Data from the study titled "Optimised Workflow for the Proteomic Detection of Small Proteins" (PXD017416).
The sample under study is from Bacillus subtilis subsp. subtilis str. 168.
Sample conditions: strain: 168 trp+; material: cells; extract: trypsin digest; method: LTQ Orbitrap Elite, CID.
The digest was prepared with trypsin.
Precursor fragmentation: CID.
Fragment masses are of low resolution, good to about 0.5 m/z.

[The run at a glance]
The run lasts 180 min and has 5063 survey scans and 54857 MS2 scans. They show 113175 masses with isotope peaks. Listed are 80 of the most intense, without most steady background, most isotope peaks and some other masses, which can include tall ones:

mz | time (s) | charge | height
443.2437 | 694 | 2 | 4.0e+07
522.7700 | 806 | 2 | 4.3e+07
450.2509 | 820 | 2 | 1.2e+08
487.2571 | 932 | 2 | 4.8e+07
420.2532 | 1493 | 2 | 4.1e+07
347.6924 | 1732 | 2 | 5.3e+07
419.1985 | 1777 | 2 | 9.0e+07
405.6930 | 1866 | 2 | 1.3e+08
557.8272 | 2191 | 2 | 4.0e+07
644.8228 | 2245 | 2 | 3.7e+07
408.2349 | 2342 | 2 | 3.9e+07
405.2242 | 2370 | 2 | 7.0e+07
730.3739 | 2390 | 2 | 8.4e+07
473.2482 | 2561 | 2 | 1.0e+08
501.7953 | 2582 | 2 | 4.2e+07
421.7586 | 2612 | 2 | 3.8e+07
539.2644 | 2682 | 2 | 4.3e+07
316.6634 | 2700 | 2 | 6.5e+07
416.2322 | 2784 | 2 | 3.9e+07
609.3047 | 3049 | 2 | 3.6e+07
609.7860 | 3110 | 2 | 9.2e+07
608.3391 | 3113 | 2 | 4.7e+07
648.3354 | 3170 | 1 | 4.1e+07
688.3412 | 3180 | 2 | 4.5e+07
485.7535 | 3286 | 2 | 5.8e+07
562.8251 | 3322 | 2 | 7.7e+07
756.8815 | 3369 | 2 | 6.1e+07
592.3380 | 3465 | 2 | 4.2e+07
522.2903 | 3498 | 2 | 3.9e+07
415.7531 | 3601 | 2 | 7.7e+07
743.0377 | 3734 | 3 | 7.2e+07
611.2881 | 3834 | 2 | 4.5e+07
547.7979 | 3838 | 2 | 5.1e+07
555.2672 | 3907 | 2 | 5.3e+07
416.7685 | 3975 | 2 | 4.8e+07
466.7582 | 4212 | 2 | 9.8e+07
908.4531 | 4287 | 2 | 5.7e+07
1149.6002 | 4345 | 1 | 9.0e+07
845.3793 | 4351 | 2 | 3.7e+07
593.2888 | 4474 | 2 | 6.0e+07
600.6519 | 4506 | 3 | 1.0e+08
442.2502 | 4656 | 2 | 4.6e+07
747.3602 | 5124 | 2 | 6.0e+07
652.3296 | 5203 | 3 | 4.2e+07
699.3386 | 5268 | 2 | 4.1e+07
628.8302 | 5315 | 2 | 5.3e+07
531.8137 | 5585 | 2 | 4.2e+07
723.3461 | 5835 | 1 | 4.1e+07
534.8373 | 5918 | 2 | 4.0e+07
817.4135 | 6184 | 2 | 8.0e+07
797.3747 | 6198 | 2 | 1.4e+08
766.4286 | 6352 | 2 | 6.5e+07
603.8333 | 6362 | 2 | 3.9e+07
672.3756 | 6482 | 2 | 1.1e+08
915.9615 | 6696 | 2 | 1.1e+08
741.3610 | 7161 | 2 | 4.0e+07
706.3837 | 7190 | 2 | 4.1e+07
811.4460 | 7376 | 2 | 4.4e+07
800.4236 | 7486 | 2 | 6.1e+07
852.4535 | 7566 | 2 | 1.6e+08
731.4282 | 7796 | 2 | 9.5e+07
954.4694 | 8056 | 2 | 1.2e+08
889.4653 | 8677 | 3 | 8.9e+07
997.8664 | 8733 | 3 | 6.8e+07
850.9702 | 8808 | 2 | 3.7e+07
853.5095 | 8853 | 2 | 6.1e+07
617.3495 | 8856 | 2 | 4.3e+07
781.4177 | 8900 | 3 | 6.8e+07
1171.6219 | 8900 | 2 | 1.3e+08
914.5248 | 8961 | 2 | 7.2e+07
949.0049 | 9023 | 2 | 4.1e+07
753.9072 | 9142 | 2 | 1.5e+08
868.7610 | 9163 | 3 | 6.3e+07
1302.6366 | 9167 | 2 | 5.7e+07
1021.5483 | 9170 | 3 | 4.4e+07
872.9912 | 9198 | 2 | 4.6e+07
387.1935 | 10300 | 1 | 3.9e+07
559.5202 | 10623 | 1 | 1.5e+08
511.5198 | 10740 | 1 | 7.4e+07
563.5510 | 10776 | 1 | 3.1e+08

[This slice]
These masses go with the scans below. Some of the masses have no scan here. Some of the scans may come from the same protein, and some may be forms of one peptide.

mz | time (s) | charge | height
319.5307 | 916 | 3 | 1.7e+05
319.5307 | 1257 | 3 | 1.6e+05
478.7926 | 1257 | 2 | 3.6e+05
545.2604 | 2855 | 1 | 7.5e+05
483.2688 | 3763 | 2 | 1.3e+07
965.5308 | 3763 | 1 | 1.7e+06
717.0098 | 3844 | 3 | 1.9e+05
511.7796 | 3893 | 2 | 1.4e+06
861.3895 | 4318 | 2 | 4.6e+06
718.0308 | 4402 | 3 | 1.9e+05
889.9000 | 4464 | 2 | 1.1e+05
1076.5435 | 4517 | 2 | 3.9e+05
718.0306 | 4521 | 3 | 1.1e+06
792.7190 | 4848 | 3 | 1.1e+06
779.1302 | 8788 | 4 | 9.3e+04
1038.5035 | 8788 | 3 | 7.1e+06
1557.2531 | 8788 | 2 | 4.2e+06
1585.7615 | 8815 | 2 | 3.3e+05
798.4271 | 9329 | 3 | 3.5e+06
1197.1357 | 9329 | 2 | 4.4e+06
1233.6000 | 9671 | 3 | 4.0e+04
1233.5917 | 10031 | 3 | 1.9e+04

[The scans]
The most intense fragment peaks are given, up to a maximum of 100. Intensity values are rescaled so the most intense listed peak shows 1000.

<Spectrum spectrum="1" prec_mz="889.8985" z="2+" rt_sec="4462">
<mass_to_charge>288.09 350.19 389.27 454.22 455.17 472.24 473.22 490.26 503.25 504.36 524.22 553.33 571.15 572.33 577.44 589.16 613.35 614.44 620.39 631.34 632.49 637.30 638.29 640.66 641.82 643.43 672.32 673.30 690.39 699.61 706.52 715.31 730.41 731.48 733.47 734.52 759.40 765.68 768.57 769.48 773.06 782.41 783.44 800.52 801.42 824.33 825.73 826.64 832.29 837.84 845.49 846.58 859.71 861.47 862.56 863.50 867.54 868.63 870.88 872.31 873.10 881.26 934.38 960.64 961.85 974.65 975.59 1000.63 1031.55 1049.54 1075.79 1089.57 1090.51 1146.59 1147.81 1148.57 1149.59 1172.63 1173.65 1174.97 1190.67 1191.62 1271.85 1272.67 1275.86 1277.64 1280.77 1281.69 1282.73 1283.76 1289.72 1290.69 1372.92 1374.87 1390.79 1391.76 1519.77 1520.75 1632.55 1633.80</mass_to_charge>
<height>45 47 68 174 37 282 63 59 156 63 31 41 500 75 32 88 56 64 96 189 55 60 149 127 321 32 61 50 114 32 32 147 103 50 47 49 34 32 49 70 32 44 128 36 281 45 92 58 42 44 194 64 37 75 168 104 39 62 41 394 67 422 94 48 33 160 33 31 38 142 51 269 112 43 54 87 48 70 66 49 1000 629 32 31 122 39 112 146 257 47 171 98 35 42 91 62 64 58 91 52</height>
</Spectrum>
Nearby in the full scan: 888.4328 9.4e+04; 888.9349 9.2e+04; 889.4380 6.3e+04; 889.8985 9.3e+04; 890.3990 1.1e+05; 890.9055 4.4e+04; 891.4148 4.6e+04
Sequence: [+57.0215]-DDTTVTDEDVQNELK
Confidence: 0.65
Also possible: DD[+57.0215]TTVTDEDVQNELK 0.05
Too few site-determining ions to place the modification firmly.
Peaks accounted for (first sequence):
ion	m/z
y4	503.25
y5	631.34
y6	730.41
y7	845.49
y8	974.65
y9	1089.57
y10	1190.67
y11	1289.72
y12	1390.79
b2	288.09
b4	490.26
b6	690.39
b8	934.38
b9	1049.54
b10	1148.57
b13	1519.77
y5-H2O	613.35
y5-NH3	614.44
y10-H2O	1172.63
b4-H2O	472.24
b6-H2O	672.32
b9-H2O	1031.55
precursor-H2O²⁺	881.26
y4 M+1	504.36
y5 M+1	632.49
y6 M+1	731.48
y7 M+1	846.58
y8 M+1	975.59
y9 M+1	1090.51
b10 M+1	1149.59
y10 M+1	1191.62
y11 M+1	1290.69
y12 M+1	1391.76
b13 M+1	1520.75

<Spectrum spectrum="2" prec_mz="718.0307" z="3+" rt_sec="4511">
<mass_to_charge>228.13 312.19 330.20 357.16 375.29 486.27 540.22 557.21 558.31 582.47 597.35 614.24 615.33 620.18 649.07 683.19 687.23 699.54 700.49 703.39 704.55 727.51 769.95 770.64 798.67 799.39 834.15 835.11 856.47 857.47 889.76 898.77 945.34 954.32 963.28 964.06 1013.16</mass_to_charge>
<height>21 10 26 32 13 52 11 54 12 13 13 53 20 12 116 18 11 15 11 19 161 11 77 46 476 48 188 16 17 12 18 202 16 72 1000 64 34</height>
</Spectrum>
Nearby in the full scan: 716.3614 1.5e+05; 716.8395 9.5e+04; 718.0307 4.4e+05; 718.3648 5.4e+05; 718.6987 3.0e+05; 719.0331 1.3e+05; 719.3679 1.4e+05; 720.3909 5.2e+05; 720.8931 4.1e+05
Sequence: [+57.0215]-AVEEAGIEPVDRPEIDVEK
Confidence: 0.35
Peaks accounted for:
ion	m/z
y11²⁺	649.07
y13²⁺	769.95
y14²⁺	798.67
y15²⁺	834.15
y16²⁺	898.77
y17²⁺	963.28
b2	228.13
b4	486.27
b5	557.21
b6	614.24
y12-H2O²⁺	704.55
b5 M+1	558.31
b6 M+1	615.33

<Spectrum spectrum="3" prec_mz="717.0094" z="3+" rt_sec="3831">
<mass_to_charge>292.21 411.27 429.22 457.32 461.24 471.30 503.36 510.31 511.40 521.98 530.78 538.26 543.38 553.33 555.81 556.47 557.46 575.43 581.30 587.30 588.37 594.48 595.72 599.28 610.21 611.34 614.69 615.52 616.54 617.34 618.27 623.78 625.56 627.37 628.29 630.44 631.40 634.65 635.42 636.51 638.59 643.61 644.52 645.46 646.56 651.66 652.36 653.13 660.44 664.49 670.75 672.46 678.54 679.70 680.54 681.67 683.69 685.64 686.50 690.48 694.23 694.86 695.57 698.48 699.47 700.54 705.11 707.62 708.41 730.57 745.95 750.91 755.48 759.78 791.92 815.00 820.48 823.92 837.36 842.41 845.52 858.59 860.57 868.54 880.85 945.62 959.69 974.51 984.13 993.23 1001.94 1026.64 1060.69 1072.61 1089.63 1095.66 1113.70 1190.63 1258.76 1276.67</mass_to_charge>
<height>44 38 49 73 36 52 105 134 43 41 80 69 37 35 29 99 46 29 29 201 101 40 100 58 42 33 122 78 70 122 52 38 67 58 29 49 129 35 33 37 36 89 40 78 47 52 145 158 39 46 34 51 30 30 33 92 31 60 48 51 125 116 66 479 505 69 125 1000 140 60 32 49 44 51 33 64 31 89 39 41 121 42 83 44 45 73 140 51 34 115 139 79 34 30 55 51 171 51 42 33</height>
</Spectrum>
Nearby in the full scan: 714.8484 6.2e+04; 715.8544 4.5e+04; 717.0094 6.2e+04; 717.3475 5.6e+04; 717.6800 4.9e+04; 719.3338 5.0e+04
Sequence: GIEKDDTTVTDEDVQNELK
Confidence: 0.99
Peaks accounted for:
ion	m/z
y4	503.36
y5	631.40
y6	730.57
y7	845.52
y8	974.51
y9	1089.63
y10	1190.63
y10²⁺	595.72
y18³⁺	698.48
b5	543.38
b8	860.57
b9	959.69
b10	1060.69
b10²⁺	530.78
b12²⁺	653.13
b15²⁺	823.92
b18²⁺	1001.94
b18-H2O²⁺	993.23

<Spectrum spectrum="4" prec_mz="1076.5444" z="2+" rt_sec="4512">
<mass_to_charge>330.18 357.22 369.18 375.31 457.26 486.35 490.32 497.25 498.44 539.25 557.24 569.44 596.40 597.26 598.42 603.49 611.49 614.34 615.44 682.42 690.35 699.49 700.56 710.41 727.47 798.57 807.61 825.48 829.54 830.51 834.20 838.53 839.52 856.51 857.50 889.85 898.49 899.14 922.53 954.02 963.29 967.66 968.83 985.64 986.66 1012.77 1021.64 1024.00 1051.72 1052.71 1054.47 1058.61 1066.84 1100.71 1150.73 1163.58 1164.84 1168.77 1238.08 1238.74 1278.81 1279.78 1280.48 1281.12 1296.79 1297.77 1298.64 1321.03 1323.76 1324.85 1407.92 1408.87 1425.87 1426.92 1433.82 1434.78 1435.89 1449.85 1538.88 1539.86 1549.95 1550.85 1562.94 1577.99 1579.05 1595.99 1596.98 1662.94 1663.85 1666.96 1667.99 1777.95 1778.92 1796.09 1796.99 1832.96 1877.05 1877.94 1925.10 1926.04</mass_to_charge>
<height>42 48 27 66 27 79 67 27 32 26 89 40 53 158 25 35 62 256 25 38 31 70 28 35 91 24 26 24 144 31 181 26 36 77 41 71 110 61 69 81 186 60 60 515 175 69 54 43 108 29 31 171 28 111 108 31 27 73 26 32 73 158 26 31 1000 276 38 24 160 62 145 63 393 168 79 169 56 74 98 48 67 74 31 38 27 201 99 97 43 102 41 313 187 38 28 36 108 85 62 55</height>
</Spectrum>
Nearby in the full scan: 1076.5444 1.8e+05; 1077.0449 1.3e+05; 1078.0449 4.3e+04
Sequence: [+57.0215]-AVEEAGIEPVDRPEIDVEK
Confidence: 0.85
Peaks accounted for:
ion	m/z
y3	375.31
y4	490.32
y5	603.49
y7	829.54
y8	985.64
y9	1100.71
y11	1296.79
y12	1425.87
y13	1538.88
y14	1595.99
y14²⁺	798.57
y15	1666.96
y15²⁺	834.20
y16	1796.09
y16²⁺	898.49
y17	1925.10
y17²⁺	963.29
y18²⁺	1012.77
b4	486.35
b5	557.24
b6	614.34
b7	727.47
b8	856.51
b12	1323.76
b14	1549.95
b15	1662.94
b16	1777.95
b17	1877.05
y8-H2O	967.66
y11-H2O	1278.81
y11-NH3	1279.78
y14-H2O	1577.99
b5-H2O	539.25
b6-H2O	596.40
b8-H2O	838.53
a7	699.49
b6 M+1	615.44
y7 M+1	830.51
b8 M+1	857.50
y8 M+1	986.66
y11 M+1	1297.77
b12 M+1	1324.85
y12 M+1	1426.92
y13 M+1	1539.86
b14 M+1	1550.85
y14-H2O M+1	1579.05
y14 M+1	1596.98
b15 M+1	1663.85
y15 M+1	1667.99
b16 M+1	1778.92
y16 M+1	1796.99
b17 M+1	1877.94
y17 M+1	1926.04

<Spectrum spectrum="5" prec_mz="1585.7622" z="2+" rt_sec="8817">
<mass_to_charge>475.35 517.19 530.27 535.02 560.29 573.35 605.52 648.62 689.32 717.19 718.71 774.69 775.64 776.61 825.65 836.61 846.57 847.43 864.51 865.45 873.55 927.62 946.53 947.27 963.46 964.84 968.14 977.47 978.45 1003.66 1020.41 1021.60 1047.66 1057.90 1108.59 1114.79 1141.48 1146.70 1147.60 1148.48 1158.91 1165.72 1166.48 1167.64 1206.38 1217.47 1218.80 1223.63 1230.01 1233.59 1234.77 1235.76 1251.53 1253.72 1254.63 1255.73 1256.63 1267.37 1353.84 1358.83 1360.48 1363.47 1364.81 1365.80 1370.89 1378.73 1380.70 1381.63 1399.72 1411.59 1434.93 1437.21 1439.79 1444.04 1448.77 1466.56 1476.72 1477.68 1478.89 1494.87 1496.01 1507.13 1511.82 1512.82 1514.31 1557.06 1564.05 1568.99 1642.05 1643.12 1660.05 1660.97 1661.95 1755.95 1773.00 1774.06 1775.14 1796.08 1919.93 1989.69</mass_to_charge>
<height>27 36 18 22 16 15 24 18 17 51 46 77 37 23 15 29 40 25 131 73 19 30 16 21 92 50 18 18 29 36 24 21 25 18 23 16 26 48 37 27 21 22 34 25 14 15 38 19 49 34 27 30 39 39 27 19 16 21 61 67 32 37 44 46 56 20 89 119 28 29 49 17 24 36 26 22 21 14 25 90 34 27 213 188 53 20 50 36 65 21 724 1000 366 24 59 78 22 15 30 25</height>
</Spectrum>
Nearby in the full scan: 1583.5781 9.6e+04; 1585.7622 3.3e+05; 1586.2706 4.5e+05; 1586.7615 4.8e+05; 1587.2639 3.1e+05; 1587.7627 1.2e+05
Sequence: [+57.0215]-AENYSLEVGSGSFIPGFEDQLVGLEAGAEK
Confidence: 0.70
Peaks accounted for:
ion	m/z
y5	475.35
y8	774.69
y9	873.55
y11	1114.79
y13	1358.83
y16	1660.05
y17	1773.00
b7	864.51
b8	963.46
b12	1251.53
b14	1511.82
y16-H2O	1642.05
y17-NH3	1755.95
b4-H2O	517.19
b5-NH3	605.52
b7-H2O	846.57
b8-NH3	946.53
b9-NH3	1003.66
b11-H2O	1146.70
b12-H2O	1233.59
b13-H2O	1380.70
b13-NH3	1381.63
b14-NH3	1494.87
a7	836.61
a13	1370.89
y8 M+1	775.64
b7 M+1	865.45
b14-NH3 M+1	1496.01
b14 M+1	1512.82
y16-H2O M+1	1643.12
y17 M+1	1774.06

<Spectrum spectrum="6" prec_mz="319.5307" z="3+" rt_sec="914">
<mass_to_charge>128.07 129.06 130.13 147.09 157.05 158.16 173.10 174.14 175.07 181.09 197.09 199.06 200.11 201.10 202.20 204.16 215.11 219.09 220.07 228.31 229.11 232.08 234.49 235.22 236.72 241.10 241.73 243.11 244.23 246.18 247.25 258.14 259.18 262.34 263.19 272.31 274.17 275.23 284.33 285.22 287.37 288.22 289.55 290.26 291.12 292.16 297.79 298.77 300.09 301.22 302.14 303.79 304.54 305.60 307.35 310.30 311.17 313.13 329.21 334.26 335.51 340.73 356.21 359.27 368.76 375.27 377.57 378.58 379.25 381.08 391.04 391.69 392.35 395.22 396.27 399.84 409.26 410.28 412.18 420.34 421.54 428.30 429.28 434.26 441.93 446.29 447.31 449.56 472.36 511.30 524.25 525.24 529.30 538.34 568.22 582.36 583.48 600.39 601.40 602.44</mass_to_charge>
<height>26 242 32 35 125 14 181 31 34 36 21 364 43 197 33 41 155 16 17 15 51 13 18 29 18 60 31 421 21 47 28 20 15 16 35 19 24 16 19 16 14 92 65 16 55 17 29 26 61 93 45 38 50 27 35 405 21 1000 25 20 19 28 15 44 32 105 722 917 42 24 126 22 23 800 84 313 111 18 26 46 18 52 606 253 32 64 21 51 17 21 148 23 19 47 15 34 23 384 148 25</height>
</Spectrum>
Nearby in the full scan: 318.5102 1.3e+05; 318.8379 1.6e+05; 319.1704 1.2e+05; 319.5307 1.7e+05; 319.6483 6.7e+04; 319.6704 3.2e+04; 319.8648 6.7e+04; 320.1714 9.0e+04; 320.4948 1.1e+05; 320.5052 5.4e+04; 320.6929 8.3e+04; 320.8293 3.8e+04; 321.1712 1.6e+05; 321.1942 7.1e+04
Sequence: VTVKPE[+57.0215]VK
Confidence: 0.65
Also possible: VTVK[+57.0215]PEVK 0.05
Too few site-determining ions to place the modification firmly.
Peaks accounted for (first sequence):
ion	m/z
y1	147.09
y2	246.18
y6²⁺	378.58
y7²⁺	429.28
b2	201.10
b4	428.30
b4²⁺	215.11
y1-H2O	129.06
a2	173.10

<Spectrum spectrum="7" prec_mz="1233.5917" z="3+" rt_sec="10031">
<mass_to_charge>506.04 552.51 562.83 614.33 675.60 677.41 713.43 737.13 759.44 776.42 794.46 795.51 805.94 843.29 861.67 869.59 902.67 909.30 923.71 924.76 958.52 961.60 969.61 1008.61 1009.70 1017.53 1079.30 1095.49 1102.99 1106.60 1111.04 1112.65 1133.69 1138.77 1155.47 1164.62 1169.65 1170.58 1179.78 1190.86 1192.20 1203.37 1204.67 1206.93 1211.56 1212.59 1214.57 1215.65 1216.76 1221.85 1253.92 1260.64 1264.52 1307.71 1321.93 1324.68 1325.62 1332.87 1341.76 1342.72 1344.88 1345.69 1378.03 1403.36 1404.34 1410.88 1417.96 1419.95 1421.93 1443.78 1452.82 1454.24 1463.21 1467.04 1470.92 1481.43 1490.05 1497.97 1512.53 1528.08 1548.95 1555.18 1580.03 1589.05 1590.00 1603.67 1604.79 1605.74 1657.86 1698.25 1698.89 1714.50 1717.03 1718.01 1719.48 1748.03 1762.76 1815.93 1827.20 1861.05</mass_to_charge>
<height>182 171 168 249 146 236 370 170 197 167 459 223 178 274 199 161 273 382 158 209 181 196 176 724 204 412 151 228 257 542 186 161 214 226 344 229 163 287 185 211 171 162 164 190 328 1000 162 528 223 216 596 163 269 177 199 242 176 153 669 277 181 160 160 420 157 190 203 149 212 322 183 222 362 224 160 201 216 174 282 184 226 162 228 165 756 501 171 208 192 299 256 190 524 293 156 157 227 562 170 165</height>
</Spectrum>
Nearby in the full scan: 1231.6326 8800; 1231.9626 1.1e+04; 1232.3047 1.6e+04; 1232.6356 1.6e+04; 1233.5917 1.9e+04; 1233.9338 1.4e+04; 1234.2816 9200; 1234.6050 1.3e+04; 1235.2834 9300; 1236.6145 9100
Sequence: QAELVVKEEGAVEEGN[+0.9840]TVVLDFEGFVDGEAFEGGK
Confidence: 0.55
Also possible: QAELVVKEEGAVEEGNTVVLDFEGFVDGEAFEGGK isolated at M+1 0.15; Q[+0.9840]AELVVKEEGAVEEGNTVVLDFEGFVDGEAFEGGK 0.10
Peaks accounted for (first sequence):
ion	m/z
y8	794.46
y9	909.30
y11	1155.47
y12	1212.59
y13	1341.76
y15	1603.67
y16	1717.03
y17	1815.93
y30²⁺	1580.03
b12	1253.92
b22²⁺	1179.78
y13-NH3	1324.68
y16-H2O	1698.89
y10 or y19²⁺	1008.61
y8 M+1	795.51
y13-NH3 M+1	1325.62
y13 M+1	1342.72
y15 M+1	1604.79
y16 M+1	1718.01

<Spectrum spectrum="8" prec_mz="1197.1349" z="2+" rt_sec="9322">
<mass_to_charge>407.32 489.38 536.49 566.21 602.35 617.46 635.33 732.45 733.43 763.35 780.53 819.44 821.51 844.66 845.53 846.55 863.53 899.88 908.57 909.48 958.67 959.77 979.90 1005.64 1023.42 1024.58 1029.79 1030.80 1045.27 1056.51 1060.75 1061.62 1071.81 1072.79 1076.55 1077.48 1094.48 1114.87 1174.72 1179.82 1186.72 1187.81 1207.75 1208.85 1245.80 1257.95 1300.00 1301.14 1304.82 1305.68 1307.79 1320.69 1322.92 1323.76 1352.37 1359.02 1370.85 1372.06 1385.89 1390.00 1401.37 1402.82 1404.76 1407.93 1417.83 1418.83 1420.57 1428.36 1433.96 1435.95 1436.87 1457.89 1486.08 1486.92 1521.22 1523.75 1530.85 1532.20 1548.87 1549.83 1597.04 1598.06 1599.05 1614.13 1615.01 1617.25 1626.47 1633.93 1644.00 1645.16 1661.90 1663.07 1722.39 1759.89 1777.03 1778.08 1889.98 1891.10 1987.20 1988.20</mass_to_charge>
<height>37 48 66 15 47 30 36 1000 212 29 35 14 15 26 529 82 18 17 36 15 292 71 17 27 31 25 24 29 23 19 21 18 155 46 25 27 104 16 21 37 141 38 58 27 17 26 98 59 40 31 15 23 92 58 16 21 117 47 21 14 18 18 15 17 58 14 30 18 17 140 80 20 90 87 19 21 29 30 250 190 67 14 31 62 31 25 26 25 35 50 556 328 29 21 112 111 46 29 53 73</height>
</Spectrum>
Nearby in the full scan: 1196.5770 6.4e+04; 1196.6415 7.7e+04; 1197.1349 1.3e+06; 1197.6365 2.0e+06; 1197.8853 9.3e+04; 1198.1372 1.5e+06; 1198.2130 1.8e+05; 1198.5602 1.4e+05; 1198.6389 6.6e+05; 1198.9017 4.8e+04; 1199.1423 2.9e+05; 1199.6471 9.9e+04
Sequence: FGVEALYQDALDILLPVEYPK
Confidence: 0.99
Peaks accounted for:
ion	m/z
y3	407.32
y4	536.49
y5	635.33
y6	732.45
y7	845.53
y8	958.67
y9	1071.81
y10	1186.72
y11	1300.00
y12	1370.85
y13	1486.08
y14	1614.13
y15	1777.03
y16	1889.98
b7	780.53
b8	908.57
b9	1023.42
b10	1094.48
b11	1207.75
b12	1322.92
b13	1435.95
b14	1548.87
b15	1661.90
b18	1987.20
y14-NH3	1597.04
b9-H2O	1005.64
b10-H2O	1076.55
b10-NH3	1077.48
b12-H2O	1304.82
b13-H2O	1417.83
b14-H2O	1530.85
b15-H2O	1644.00
a15	1633.93
y6 M+1	733.43
y7 M+1	846.55
b8 M+1	909.48
y8 M+1	959.77
y9 M+1	1072.79
y10 M+1	1187.81
b11 M+1	1208.85
y11 M+1	1301.14
b12 M+1	1323.76
b13 M+1	1436.87
y13 M+1	1486.92
b14 M+1	1549.83
y14-NH3 M+1	1598.06
y14 M+1	1615.01
b15 M+1	1663.07
y15 M+1	1778.08
y16 M+1	1891.10
b18 M+1	1988.20

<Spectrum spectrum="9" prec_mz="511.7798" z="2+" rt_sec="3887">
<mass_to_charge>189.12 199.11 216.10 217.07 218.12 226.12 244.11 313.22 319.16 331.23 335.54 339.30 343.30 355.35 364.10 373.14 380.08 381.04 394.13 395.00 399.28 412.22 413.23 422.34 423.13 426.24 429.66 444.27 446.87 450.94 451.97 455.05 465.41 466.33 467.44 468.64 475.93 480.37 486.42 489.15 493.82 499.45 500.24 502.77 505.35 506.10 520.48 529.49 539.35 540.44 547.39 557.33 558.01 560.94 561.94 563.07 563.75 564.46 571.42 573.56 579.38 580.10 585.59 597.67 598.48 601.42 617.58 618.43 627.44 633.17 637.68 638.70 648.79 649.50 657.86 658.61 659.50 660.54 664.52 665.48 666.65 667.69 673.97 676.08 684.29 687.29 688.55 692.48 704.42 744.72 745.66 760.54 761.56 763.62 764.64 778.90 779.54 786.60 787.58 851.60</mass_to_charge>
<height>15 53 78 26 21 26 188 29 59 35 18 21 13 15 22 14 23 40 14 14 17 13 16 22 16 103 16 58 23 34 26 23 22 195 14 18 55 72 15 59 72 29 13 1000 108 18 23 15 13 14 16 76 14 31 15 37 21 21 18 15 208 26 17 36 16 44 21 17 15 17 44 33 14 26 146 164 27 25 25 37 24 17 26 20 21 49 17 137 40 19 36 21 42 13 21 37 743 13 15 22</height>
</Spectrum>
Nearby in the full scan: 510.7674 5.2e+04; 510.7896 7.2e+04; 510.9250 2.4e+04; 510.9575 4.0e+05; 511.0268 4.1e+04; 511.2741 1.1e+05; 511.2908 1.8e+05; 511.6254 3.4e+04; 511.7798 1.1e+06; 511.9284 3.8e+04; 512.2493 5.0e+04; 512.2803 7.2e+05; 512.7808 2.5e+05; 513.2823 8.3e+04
Sequence: [+57.0215]-GESLIFTAK
Confidence: 0.90
Peaks accounted for:
ion	m/z
y3	319.16
y4	466.33
y5	579.38
y6	692.48
y7	779.54
b2	244.11
b3	331.23
b4	444.27
b5	557.33
b6	704.42
y7-H2O	761.56
b2-H2O	226.12
b3-H2O	313.22
b4-H2O	426.24
a2	216.10
precursor-H2O²⁺	502.77
y4 M+1	467.44

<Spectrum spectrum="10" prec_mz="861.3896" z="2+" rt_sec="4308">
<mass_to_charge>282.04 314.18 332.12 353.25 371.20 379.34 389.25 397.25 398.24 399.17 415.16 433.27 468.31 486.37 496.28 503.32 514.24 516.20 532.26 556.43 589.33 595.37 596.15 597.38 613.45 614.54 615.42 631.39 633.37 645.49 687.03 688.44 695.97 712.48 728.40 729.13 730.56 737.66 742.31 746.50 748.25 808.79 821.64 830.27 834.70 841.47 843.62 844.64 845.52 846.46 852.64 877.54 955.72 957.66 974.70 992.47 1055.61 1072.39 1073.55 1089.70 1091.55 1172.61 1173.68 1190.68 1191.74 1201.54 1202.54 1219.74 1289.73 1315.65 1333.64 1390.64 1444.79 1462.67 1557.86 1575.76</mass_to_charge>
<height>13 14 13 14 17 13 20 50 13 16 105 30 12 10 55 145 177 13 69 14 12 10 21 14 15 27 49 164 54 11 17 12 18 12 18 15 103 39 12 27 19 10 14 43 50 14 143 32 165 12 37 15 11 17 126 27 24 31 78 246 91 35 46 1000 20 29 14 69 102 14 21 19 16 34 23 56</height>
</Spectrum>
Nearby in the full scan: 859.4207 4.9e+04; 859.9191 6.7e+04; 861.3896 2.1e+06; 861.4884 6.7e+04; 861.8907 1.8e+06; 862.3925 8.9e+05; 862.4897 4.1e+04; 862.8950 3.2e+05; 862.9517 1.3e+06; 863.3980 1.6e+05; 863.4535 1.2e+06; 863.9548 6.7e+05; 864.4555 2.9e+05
Against scan 3, this peptide measures about 427.24 Da lighter. The peaks in common include scan 3's y4, y5, y6, y7, y8, y9, y10 and y10²⁺. Shifted by that mass: scan 3's b8 to 433.27 (b4 here), b9 to 532.26 (b5 here), b10 to 633.37 (b6 here).
Sequence: DDTTVTDEDVQNELK
Confidence: 0.99
Peaks accounted for:
ion	m/z
y3	389.25
y4	503.32
y5	631.39
y6	730.56
y7	845.52
y8	974.70
y9	1089.70
y10	1190.68
y10²⁺	596.15
y11	1289.73
y13²⁺	746.50
b4	433.27
b5	532.26
b6	633.37
b9	992.47
b10	1091.55
b11	1219.74
b12	1333.64
b13	1462.67
b14	1575.76
y5-NH3	614.54
y10-H2O	1172.61
y10-NH3	1173.68
y13-H2O²⁺	737.66
b4-H2O	415.16
b5-H2O	514.24
b6-H2O	615.42
b10-H2O	1073.55
b11-H2O	1201.54
b14-H2O	1557.86
precursor-H2O²⁺	852.64
y7 M+1	846.46
y10 M+1	1191.74

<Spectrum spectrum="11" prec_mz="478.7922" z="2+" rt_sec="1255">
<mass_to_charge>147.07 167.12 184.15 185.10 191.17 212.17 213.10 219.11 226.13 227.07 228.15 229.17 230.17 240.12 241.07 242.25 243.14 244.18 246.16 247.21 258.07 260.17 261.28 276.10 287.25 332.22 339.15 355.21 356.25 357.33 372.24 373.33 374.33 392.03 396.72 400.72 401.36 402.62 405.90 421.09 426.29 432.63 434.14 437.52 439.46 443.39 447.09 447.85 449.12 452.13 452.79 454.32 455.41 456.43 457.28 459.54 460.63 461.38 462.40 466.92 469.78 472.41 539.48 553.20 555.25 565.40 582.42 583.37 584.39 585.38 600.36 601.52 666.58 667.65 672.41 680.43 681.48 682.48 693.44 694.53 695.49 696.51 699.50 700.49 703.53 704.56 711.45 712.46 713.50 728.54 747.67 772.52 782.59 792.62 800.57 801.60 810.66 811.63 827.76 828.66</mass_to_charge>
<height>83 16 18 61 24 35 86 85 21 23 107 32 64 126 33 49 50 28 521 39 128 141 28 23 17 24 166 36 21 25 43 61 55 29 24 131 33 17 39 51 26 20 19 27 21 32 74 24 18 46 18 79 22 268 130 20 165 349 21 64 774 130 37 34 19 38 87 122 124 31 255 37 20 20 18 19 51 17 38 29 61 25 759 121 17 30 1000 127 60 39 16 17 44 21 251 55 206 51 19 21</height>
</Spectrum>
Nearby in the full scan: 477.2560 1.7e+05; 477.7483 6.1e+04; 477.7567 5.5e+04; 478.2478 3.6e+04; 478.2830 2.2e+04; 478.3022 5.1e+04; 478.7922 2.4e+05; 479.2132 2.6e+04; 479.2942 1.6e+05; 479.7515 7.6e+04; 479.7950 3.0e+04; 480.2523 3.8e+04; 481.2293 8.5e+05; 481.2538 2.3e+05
Sequence: [+57.0215]-VTVKPEVK
Confidence: 0.90
Peaks accounted for:
ion	m/z
y1	147.07
y2	246.16
y4	472.41
y5	600.36
y6	699.50
y7	800.57
y7²⁺	400.72
b2	258.07
b5	582.42
b6	711.45
b7	810.66
y4-H2O	454.32
y5-NH3	583.37
y6-H2O	681.48
b2-H2O	240.12
b3-H2O	339.15
b5-NH3	565.40
b6-H2O	693.44
a2	230.17
precursor-H2O²⁺	469.78
y5 M+1	601.52
y6 M+1	700.49
b6 M+1	712.46
y7 M+1	801.60
b7 M+1	811.63

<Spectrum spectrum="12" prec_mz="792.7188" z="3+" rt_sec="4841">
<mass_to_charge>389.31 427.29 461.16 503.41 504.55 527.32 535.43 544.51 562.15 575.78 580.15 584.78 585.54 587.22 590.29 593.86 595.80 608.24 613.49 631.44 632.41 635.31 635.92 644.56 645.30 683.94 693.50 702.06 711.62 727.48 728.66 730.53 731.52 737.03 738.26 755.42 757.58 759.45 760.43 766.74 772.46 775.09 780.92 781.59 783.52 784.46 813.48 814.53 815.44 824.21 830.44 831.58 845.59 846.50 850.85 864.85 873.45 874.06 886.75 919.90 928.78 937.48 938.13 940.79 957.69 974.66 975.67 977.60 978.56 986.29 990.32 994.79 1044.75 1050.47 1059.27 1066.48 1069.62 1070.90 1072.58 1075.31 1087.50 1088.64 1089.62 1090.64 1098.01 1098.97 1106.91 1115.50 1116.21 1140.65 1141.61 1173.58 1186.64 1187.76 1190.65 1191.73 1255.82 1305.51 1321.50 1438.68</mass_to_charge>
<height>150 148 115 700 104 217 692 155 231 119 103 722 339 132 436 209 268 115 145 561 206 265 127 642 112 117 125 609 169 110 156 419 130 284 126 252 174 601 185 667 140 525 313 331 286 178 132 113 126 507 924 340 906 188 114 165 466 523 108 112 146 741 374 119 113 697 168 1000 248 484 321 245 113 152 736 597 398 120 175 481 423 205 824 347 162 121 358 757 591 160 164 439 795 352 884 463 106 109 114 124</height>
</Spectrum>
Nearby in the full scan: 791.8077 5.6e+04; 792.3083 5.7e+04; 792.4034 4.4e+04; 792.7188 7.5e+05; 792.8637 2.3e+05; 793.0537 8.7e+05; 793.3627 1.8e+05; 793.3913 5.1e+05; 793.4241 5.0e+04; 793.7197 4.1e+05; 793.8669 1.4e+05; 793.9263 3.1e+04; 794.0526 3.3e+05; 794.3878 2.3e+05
Sequence: [+57.0215]-GLGIEKDDTTVTDEDVQNELK
Confidence: 0.35
Also possible: GLGIE[+57.0215]KDDTTVTDEDVQNELK 0.05
Too few site-determining ions to place the modification firmly.
Peaks accounted for (first sequence):
ion	m/z
y3	389.31
y4	503.41
y5	631.44
y6	730.53
y7	845.59
y8	974.66
y9	1089.62
y10	1190.65
y10²⁺	595.80
y17²⁺	990.32
y19²⁺	1075.31
b5	527.32
b10²⁺	544.51
b11	1186.64
b11²⁺	593.86
b12²⁺	644.56
b13²⁺	702.06
b14²⁺	766.74
b15²⁺	824.21
b16²⁺	873.45
b17²⁺	937.48
b18²⁺	994.79
b19²⁺	1059.27
b20²⁺	1115.50
y9-NH3	1072.58
b14-H2O²⁺	757.58
y4 M+1	504.55
y5 M+1	632.41
y6 M+1	731.52
y7 M+1	846.50
y8 M+1	975.67
y9 M+1	1090.64
b11 M+1	1187.76
y10 M+1	1191.73

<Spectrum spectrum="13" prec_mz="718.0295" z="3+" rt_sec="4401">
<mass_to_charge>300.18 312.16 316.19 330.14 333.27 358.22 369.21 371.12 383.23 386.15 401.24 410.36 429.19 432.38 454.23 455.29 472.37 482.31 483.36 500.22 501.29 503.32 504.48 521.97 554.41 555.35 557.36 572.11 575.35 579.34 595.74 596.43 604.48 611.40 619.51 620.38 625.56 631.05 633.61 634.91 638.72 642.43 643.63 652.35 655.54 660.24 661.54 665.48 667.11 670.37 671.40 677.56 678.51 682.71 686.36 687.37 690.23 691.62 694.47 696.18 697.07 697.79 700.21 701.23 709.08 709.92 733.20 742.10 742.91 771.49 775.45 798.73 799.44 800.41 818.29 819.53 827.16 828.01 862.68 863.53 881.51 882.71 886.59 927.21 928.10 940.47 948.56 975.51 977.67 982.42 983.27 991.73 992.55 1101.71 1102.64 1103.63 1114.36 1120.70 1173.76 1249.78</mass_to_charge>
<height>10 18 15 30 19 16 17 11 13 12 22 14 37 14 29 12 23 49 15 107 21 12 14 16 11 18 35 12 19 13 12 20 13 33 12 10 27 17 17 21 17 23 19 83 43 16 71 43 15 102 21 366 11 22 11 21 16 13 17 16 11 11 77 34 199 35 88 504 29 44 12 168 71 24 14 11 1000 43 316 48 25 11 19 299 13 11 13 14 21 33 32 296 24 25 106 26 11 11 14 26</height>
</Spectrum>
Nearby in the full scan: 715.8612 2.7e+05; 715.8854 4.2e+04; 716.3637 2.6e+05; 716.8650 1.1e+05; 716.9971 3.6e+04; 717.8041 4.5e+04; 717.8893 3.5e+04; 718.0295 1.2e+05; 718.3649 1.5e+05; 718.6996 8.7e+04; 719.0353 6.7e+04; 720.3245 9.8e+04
Sequence: AVEEAGIEPVDRPEIDVE[+57.0215]K
Confidence: 0.55
Also possible: AVEEAGIEPVDRPEID[+57.0215]VEK 0.10; AVEEAGIEPVDRPE[+57.0215]IDVEK 0.05
Too few site-determining ions to place the modification firmly.
Peaks accounted for (first sequence):
ion	m/z
y11²⁺	677.56
y12²⁺	742.10
y13²⁺	798.73
y14²⁺	827.16
y15²⁺	862.68
y16²⁺	927.21
y17²⁺	991.73
b4	429.19
b5	500.22
b6	557.36
b7	670.37
b8	799.44
b5-H2O	482.31
b7-H2O	652.35
a4	401.24
y12-H2O²⁺ or y12-NH3²⁺	733.20
b5-H2O M+1	483.36
b5 M+1	501.29
b7 M+1	671.40
b8 M+1	800.41

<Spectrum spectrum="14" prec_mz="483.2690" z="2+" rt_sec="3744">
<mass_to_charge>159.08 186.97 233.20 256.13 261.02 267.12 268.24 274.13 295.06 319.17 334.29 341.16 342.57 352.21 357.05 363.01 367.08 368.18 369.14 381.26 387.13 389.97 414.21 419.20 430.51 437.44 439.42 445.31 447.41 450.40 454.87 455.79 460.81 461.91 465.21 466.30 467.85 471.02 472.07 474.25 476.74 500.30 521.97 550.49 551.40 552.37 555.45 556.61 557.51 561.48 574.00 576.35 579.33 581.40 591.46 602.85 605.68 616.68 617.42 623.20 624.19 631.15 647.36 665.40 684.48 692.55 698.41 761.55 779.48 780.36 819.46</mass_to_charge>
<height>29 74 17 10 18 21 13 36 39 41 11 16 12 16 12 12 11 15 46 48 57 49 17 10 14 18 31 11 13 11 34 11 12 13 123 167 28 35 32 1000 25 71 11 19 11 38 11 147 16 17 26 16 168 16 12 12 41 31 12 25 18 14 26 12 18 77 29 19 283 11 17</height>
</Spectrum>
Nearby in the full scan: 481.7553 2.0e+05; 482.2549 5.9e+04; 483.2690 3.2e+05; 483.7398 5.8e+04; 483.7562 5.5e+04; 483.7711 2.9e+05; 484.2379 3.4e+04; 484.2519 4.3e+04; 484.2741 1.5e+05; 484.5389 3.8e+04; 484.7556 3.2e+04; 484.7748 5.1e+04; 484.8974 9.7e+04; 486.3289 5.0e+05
Against scan 9, the neutral mass is about 57.02 Da lighter. The peaks in common include scan 9's y3, y4, y5, y6 and y7. Shifted by that mass: scan 9's b2 to 186.97, b3 to 274.13, b4 to 387.13, b5 to 500.30, b6 to 647.36.
Sequence: GESLIFTAK
Confidence: 0.98
Peaks accounted for:
ion	m/z
y3	319.17
y4	466.30
y5	579.33
y6	692.55
y7	779.48
y8²⁺	454.87
b2	186.97
b3	274.13
b4	387.13
b5	500.30
b6	647.36
b4-H2O	369.14
a2	159.08
precursor-H2O²⁺	474.25
y7 M+1	780.36

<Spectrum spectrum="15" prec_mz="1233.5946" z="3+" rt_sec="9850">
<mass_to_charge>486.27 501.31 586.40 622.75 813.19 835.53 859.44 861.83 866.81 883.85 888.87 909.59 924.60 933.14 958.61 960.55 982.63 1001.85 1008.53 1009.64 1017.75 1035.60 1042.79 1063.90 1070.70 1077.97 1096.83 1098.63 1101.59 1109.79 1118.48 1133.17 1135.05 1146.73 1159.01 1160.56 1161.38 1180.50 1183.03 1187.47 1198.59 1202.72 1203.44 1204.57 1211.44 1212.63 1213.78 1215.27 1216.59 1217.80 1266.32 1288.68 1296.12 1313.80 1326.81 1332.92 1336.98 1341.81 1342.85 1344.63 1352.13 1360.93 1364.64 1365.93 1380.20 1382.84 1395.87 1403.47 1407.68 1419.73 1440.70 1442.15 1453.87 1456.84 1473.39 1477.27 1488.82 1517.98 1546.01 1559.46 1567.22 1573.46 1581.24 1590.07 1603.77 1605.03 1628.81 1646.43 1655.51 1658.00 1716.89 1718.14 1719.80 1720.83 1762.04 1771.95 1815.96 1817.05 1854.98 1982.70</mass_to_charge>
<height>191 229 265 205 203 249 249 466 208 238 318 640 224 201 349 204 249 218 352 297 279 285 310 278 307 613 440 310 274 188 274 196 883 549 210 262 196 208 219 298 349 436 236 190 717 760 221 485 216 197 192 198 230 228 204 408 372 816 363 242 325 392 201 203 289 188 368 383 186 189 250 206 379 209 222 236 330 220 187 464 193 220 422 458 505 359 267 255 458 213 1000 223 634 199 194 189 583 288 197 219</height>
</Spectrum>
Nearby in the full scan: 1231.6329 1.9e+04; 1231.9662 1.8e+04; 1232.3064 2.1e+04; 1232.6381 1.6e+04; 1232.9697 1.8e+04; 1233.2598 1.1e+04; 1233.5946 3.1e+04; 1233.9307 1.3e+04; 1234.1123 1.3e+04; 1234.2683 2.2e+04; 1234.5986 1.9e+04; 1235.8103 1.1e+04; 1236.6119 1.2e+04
Sequence: QAELVVKEEGAVEEGN[+0.9840]TVVLDFEGFVDGEAFEGGK
Confidence: 0.40
Also possible: QAELVVKEEGAVEEGNTVVLDFEGFVDGEAFEGGK isolated at M+1 0.20; Q[+0.9840]AELVVKEEGAVEEGNTVVLDFEGFVDGEAFEGGK 0.20
Peaks accounted for (first sequence):
ion	m/z
y9	909.59
y10	1008.53
y12	1212.63
y13	1341.81
y14	1488.82
y15	1603.77
y16	1716.89
y17	1815.96
y22²⁺	1159.01
b13	1382.84
b26²⁺	1395.87
b31²⁺	1655.51
b32²⁺	1719.80
b31-H2O²⁺	1646.43
y12 M+1	1213.78
y13 M+1	1342.85
y17 M+1	1817.05

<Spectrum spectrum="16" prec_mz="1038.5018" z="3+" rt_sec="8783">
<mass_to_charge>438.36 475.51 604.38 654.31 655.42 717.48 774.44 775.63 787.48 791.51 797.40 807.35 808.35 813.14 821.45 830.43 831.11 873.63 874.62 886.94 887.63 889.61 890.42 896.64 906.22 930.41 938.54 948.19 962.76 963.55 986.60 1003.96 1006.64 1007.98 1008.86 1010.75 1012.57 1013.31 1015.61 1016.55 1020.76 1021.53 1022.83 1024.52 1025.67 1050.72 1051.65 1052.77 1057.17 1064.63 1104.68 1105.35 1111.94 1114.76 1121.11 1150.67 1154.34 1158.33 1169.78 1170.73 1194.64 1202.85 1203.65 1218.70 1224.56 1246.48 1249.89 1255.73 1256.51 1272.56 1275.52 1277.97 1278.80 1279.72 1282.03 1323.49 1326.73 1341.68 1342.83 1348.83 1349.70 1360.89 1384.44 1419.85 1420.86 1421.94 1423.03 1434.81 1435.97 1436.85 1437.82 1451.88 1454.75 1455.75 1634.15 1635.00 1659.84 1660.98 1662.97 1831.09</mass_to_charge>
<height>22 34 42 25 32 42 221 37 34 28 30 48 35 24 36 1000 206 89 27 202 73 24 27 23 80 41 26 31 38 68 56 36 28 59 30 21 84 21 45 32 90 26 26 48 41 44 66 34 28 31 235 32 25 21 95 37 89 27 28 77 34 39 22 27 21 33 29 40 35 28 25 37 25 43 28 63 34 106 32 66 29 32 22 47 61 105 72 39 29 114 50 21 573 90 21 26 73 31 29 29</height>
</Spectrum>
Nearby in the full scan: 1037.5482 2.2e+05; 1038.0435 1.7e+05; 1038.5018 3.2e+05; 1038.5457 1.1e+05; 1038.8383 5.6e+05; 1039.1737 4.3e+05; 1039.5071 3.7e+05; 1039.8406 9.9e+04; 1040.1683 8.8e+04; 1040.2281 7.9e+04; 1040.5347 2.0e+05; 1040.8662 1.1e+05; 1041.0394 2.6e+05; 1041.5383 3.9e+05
Sequence: AENYSLEVGSGSFIPGFEDQLVGLEAGAEK
Confidence: 0.99
Peaks accounted for:
ion	m/z
y6	604.38
y7	717.48
y8	774.44
y9	873.63
y10	986.60
y11	1114.76
y16	1659.84
y16²⁺	830.43
y17²⁺	886.94
y22²⁺	1104.68
y23²⁺	1154.34
y24²⁺	1218.70
b7	807.35
b9	963.55
b12	1194.64
b13	1341.68
b14	1454.75
b21²⁺	1121.11
b14-H2O	1436.85
y8 M+1	775.63
y9 M+1	874.62
b13 M+1	1342.83
b14 M+1	1455.75
y16 M+1	1660.98

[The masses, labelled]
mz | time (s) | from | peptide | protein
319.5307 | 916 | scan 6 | VTVKPE[+57.0215]VK (uncertain) | tig, if the peptide is right
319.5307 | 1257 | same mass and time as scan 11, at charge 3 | [+57.0215]-VTVKPEVK | tig
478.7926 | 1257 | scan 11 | [+57.0215]-VTVKPEVK | tig
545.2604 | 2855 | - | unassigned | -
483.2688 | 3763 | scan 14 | GESLIFTAK | tig
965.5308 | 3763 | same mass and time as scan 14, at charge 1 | GESLIFTAK | tig
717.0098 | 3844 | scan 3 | GIEKDDTTVTDEDVQNELK | tig
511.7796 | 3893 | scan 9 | [+57.0215]-GESLIFTAK | tig
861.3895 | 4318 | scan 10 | DDTTVTDEDVQNELK | tig
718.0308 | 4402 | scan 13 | AVEEAGIEPVDRPEIDVE[+57.0215]K (uncertain) | tig, if the peptide is right
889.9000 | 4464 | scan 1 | [+57.0215]-DDTTVTDEDVQNELK (uncertain) | tig, if the peptide is right
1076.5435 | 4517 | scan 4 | [+57.0215]-AVEEAGIEPVDRPEIDVEK | tig
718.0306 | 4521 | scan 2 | [+57.0215]-AVEEAGIEPVDRPEIDVEK (only a guess) | tig, if the peptide is right
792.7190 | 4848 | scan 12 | [+57.0215]-GLGIEKDDTTVTDEDVQNELK (only a guess) | tig, if the peptide is right
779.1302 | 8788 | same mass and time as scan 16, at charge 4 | AENYSLEVGSGSFIPGFEDQLVGLEAGAEK | tig
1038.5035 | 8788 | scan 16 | AENYSLEVGSGSFIPGFEDQLVGLEAGAEK | tig
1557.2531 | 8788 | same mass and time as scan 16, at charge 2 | AENYSLEVGSGSFIPGFEDQLVGLEAGAEK | tig
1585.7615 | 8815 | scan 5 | [+57.0215]-AENYSLEVGSGSFIPGFEDQLVGLEAGAEK (uncertain) | tig, if the peptide is right
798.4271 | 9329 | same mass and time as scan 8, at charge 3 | FGVEALYQDALDILLPVEYPK | tig
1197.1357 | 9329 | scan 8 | FGVEALYQDALDILLPVEYPK | tig
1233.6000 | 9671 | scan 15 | QAELVVKEEGAVEEGN[+0.9840]TVVLDFEGFVDGEAFEGGK (only a guess) | tig, if the peptide is right
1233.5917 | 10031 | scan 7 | QAELVVKEEGAVEEGN[+0.9840]TVVLDFEGFVDGEAFEGGK (modification uncertain) | tig

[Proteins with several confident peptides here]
- Scans 3, 4, 7, 8, 9, 10, 11, 14 and 16: 8 peptides of Trigger factor (tig, P80698). These scans cover residues 58-97, 101-117, 125-143 and 149-213 of its 424 residues. Scans 1, 2, 5, 6, 12, 13 and 15 may belong here too.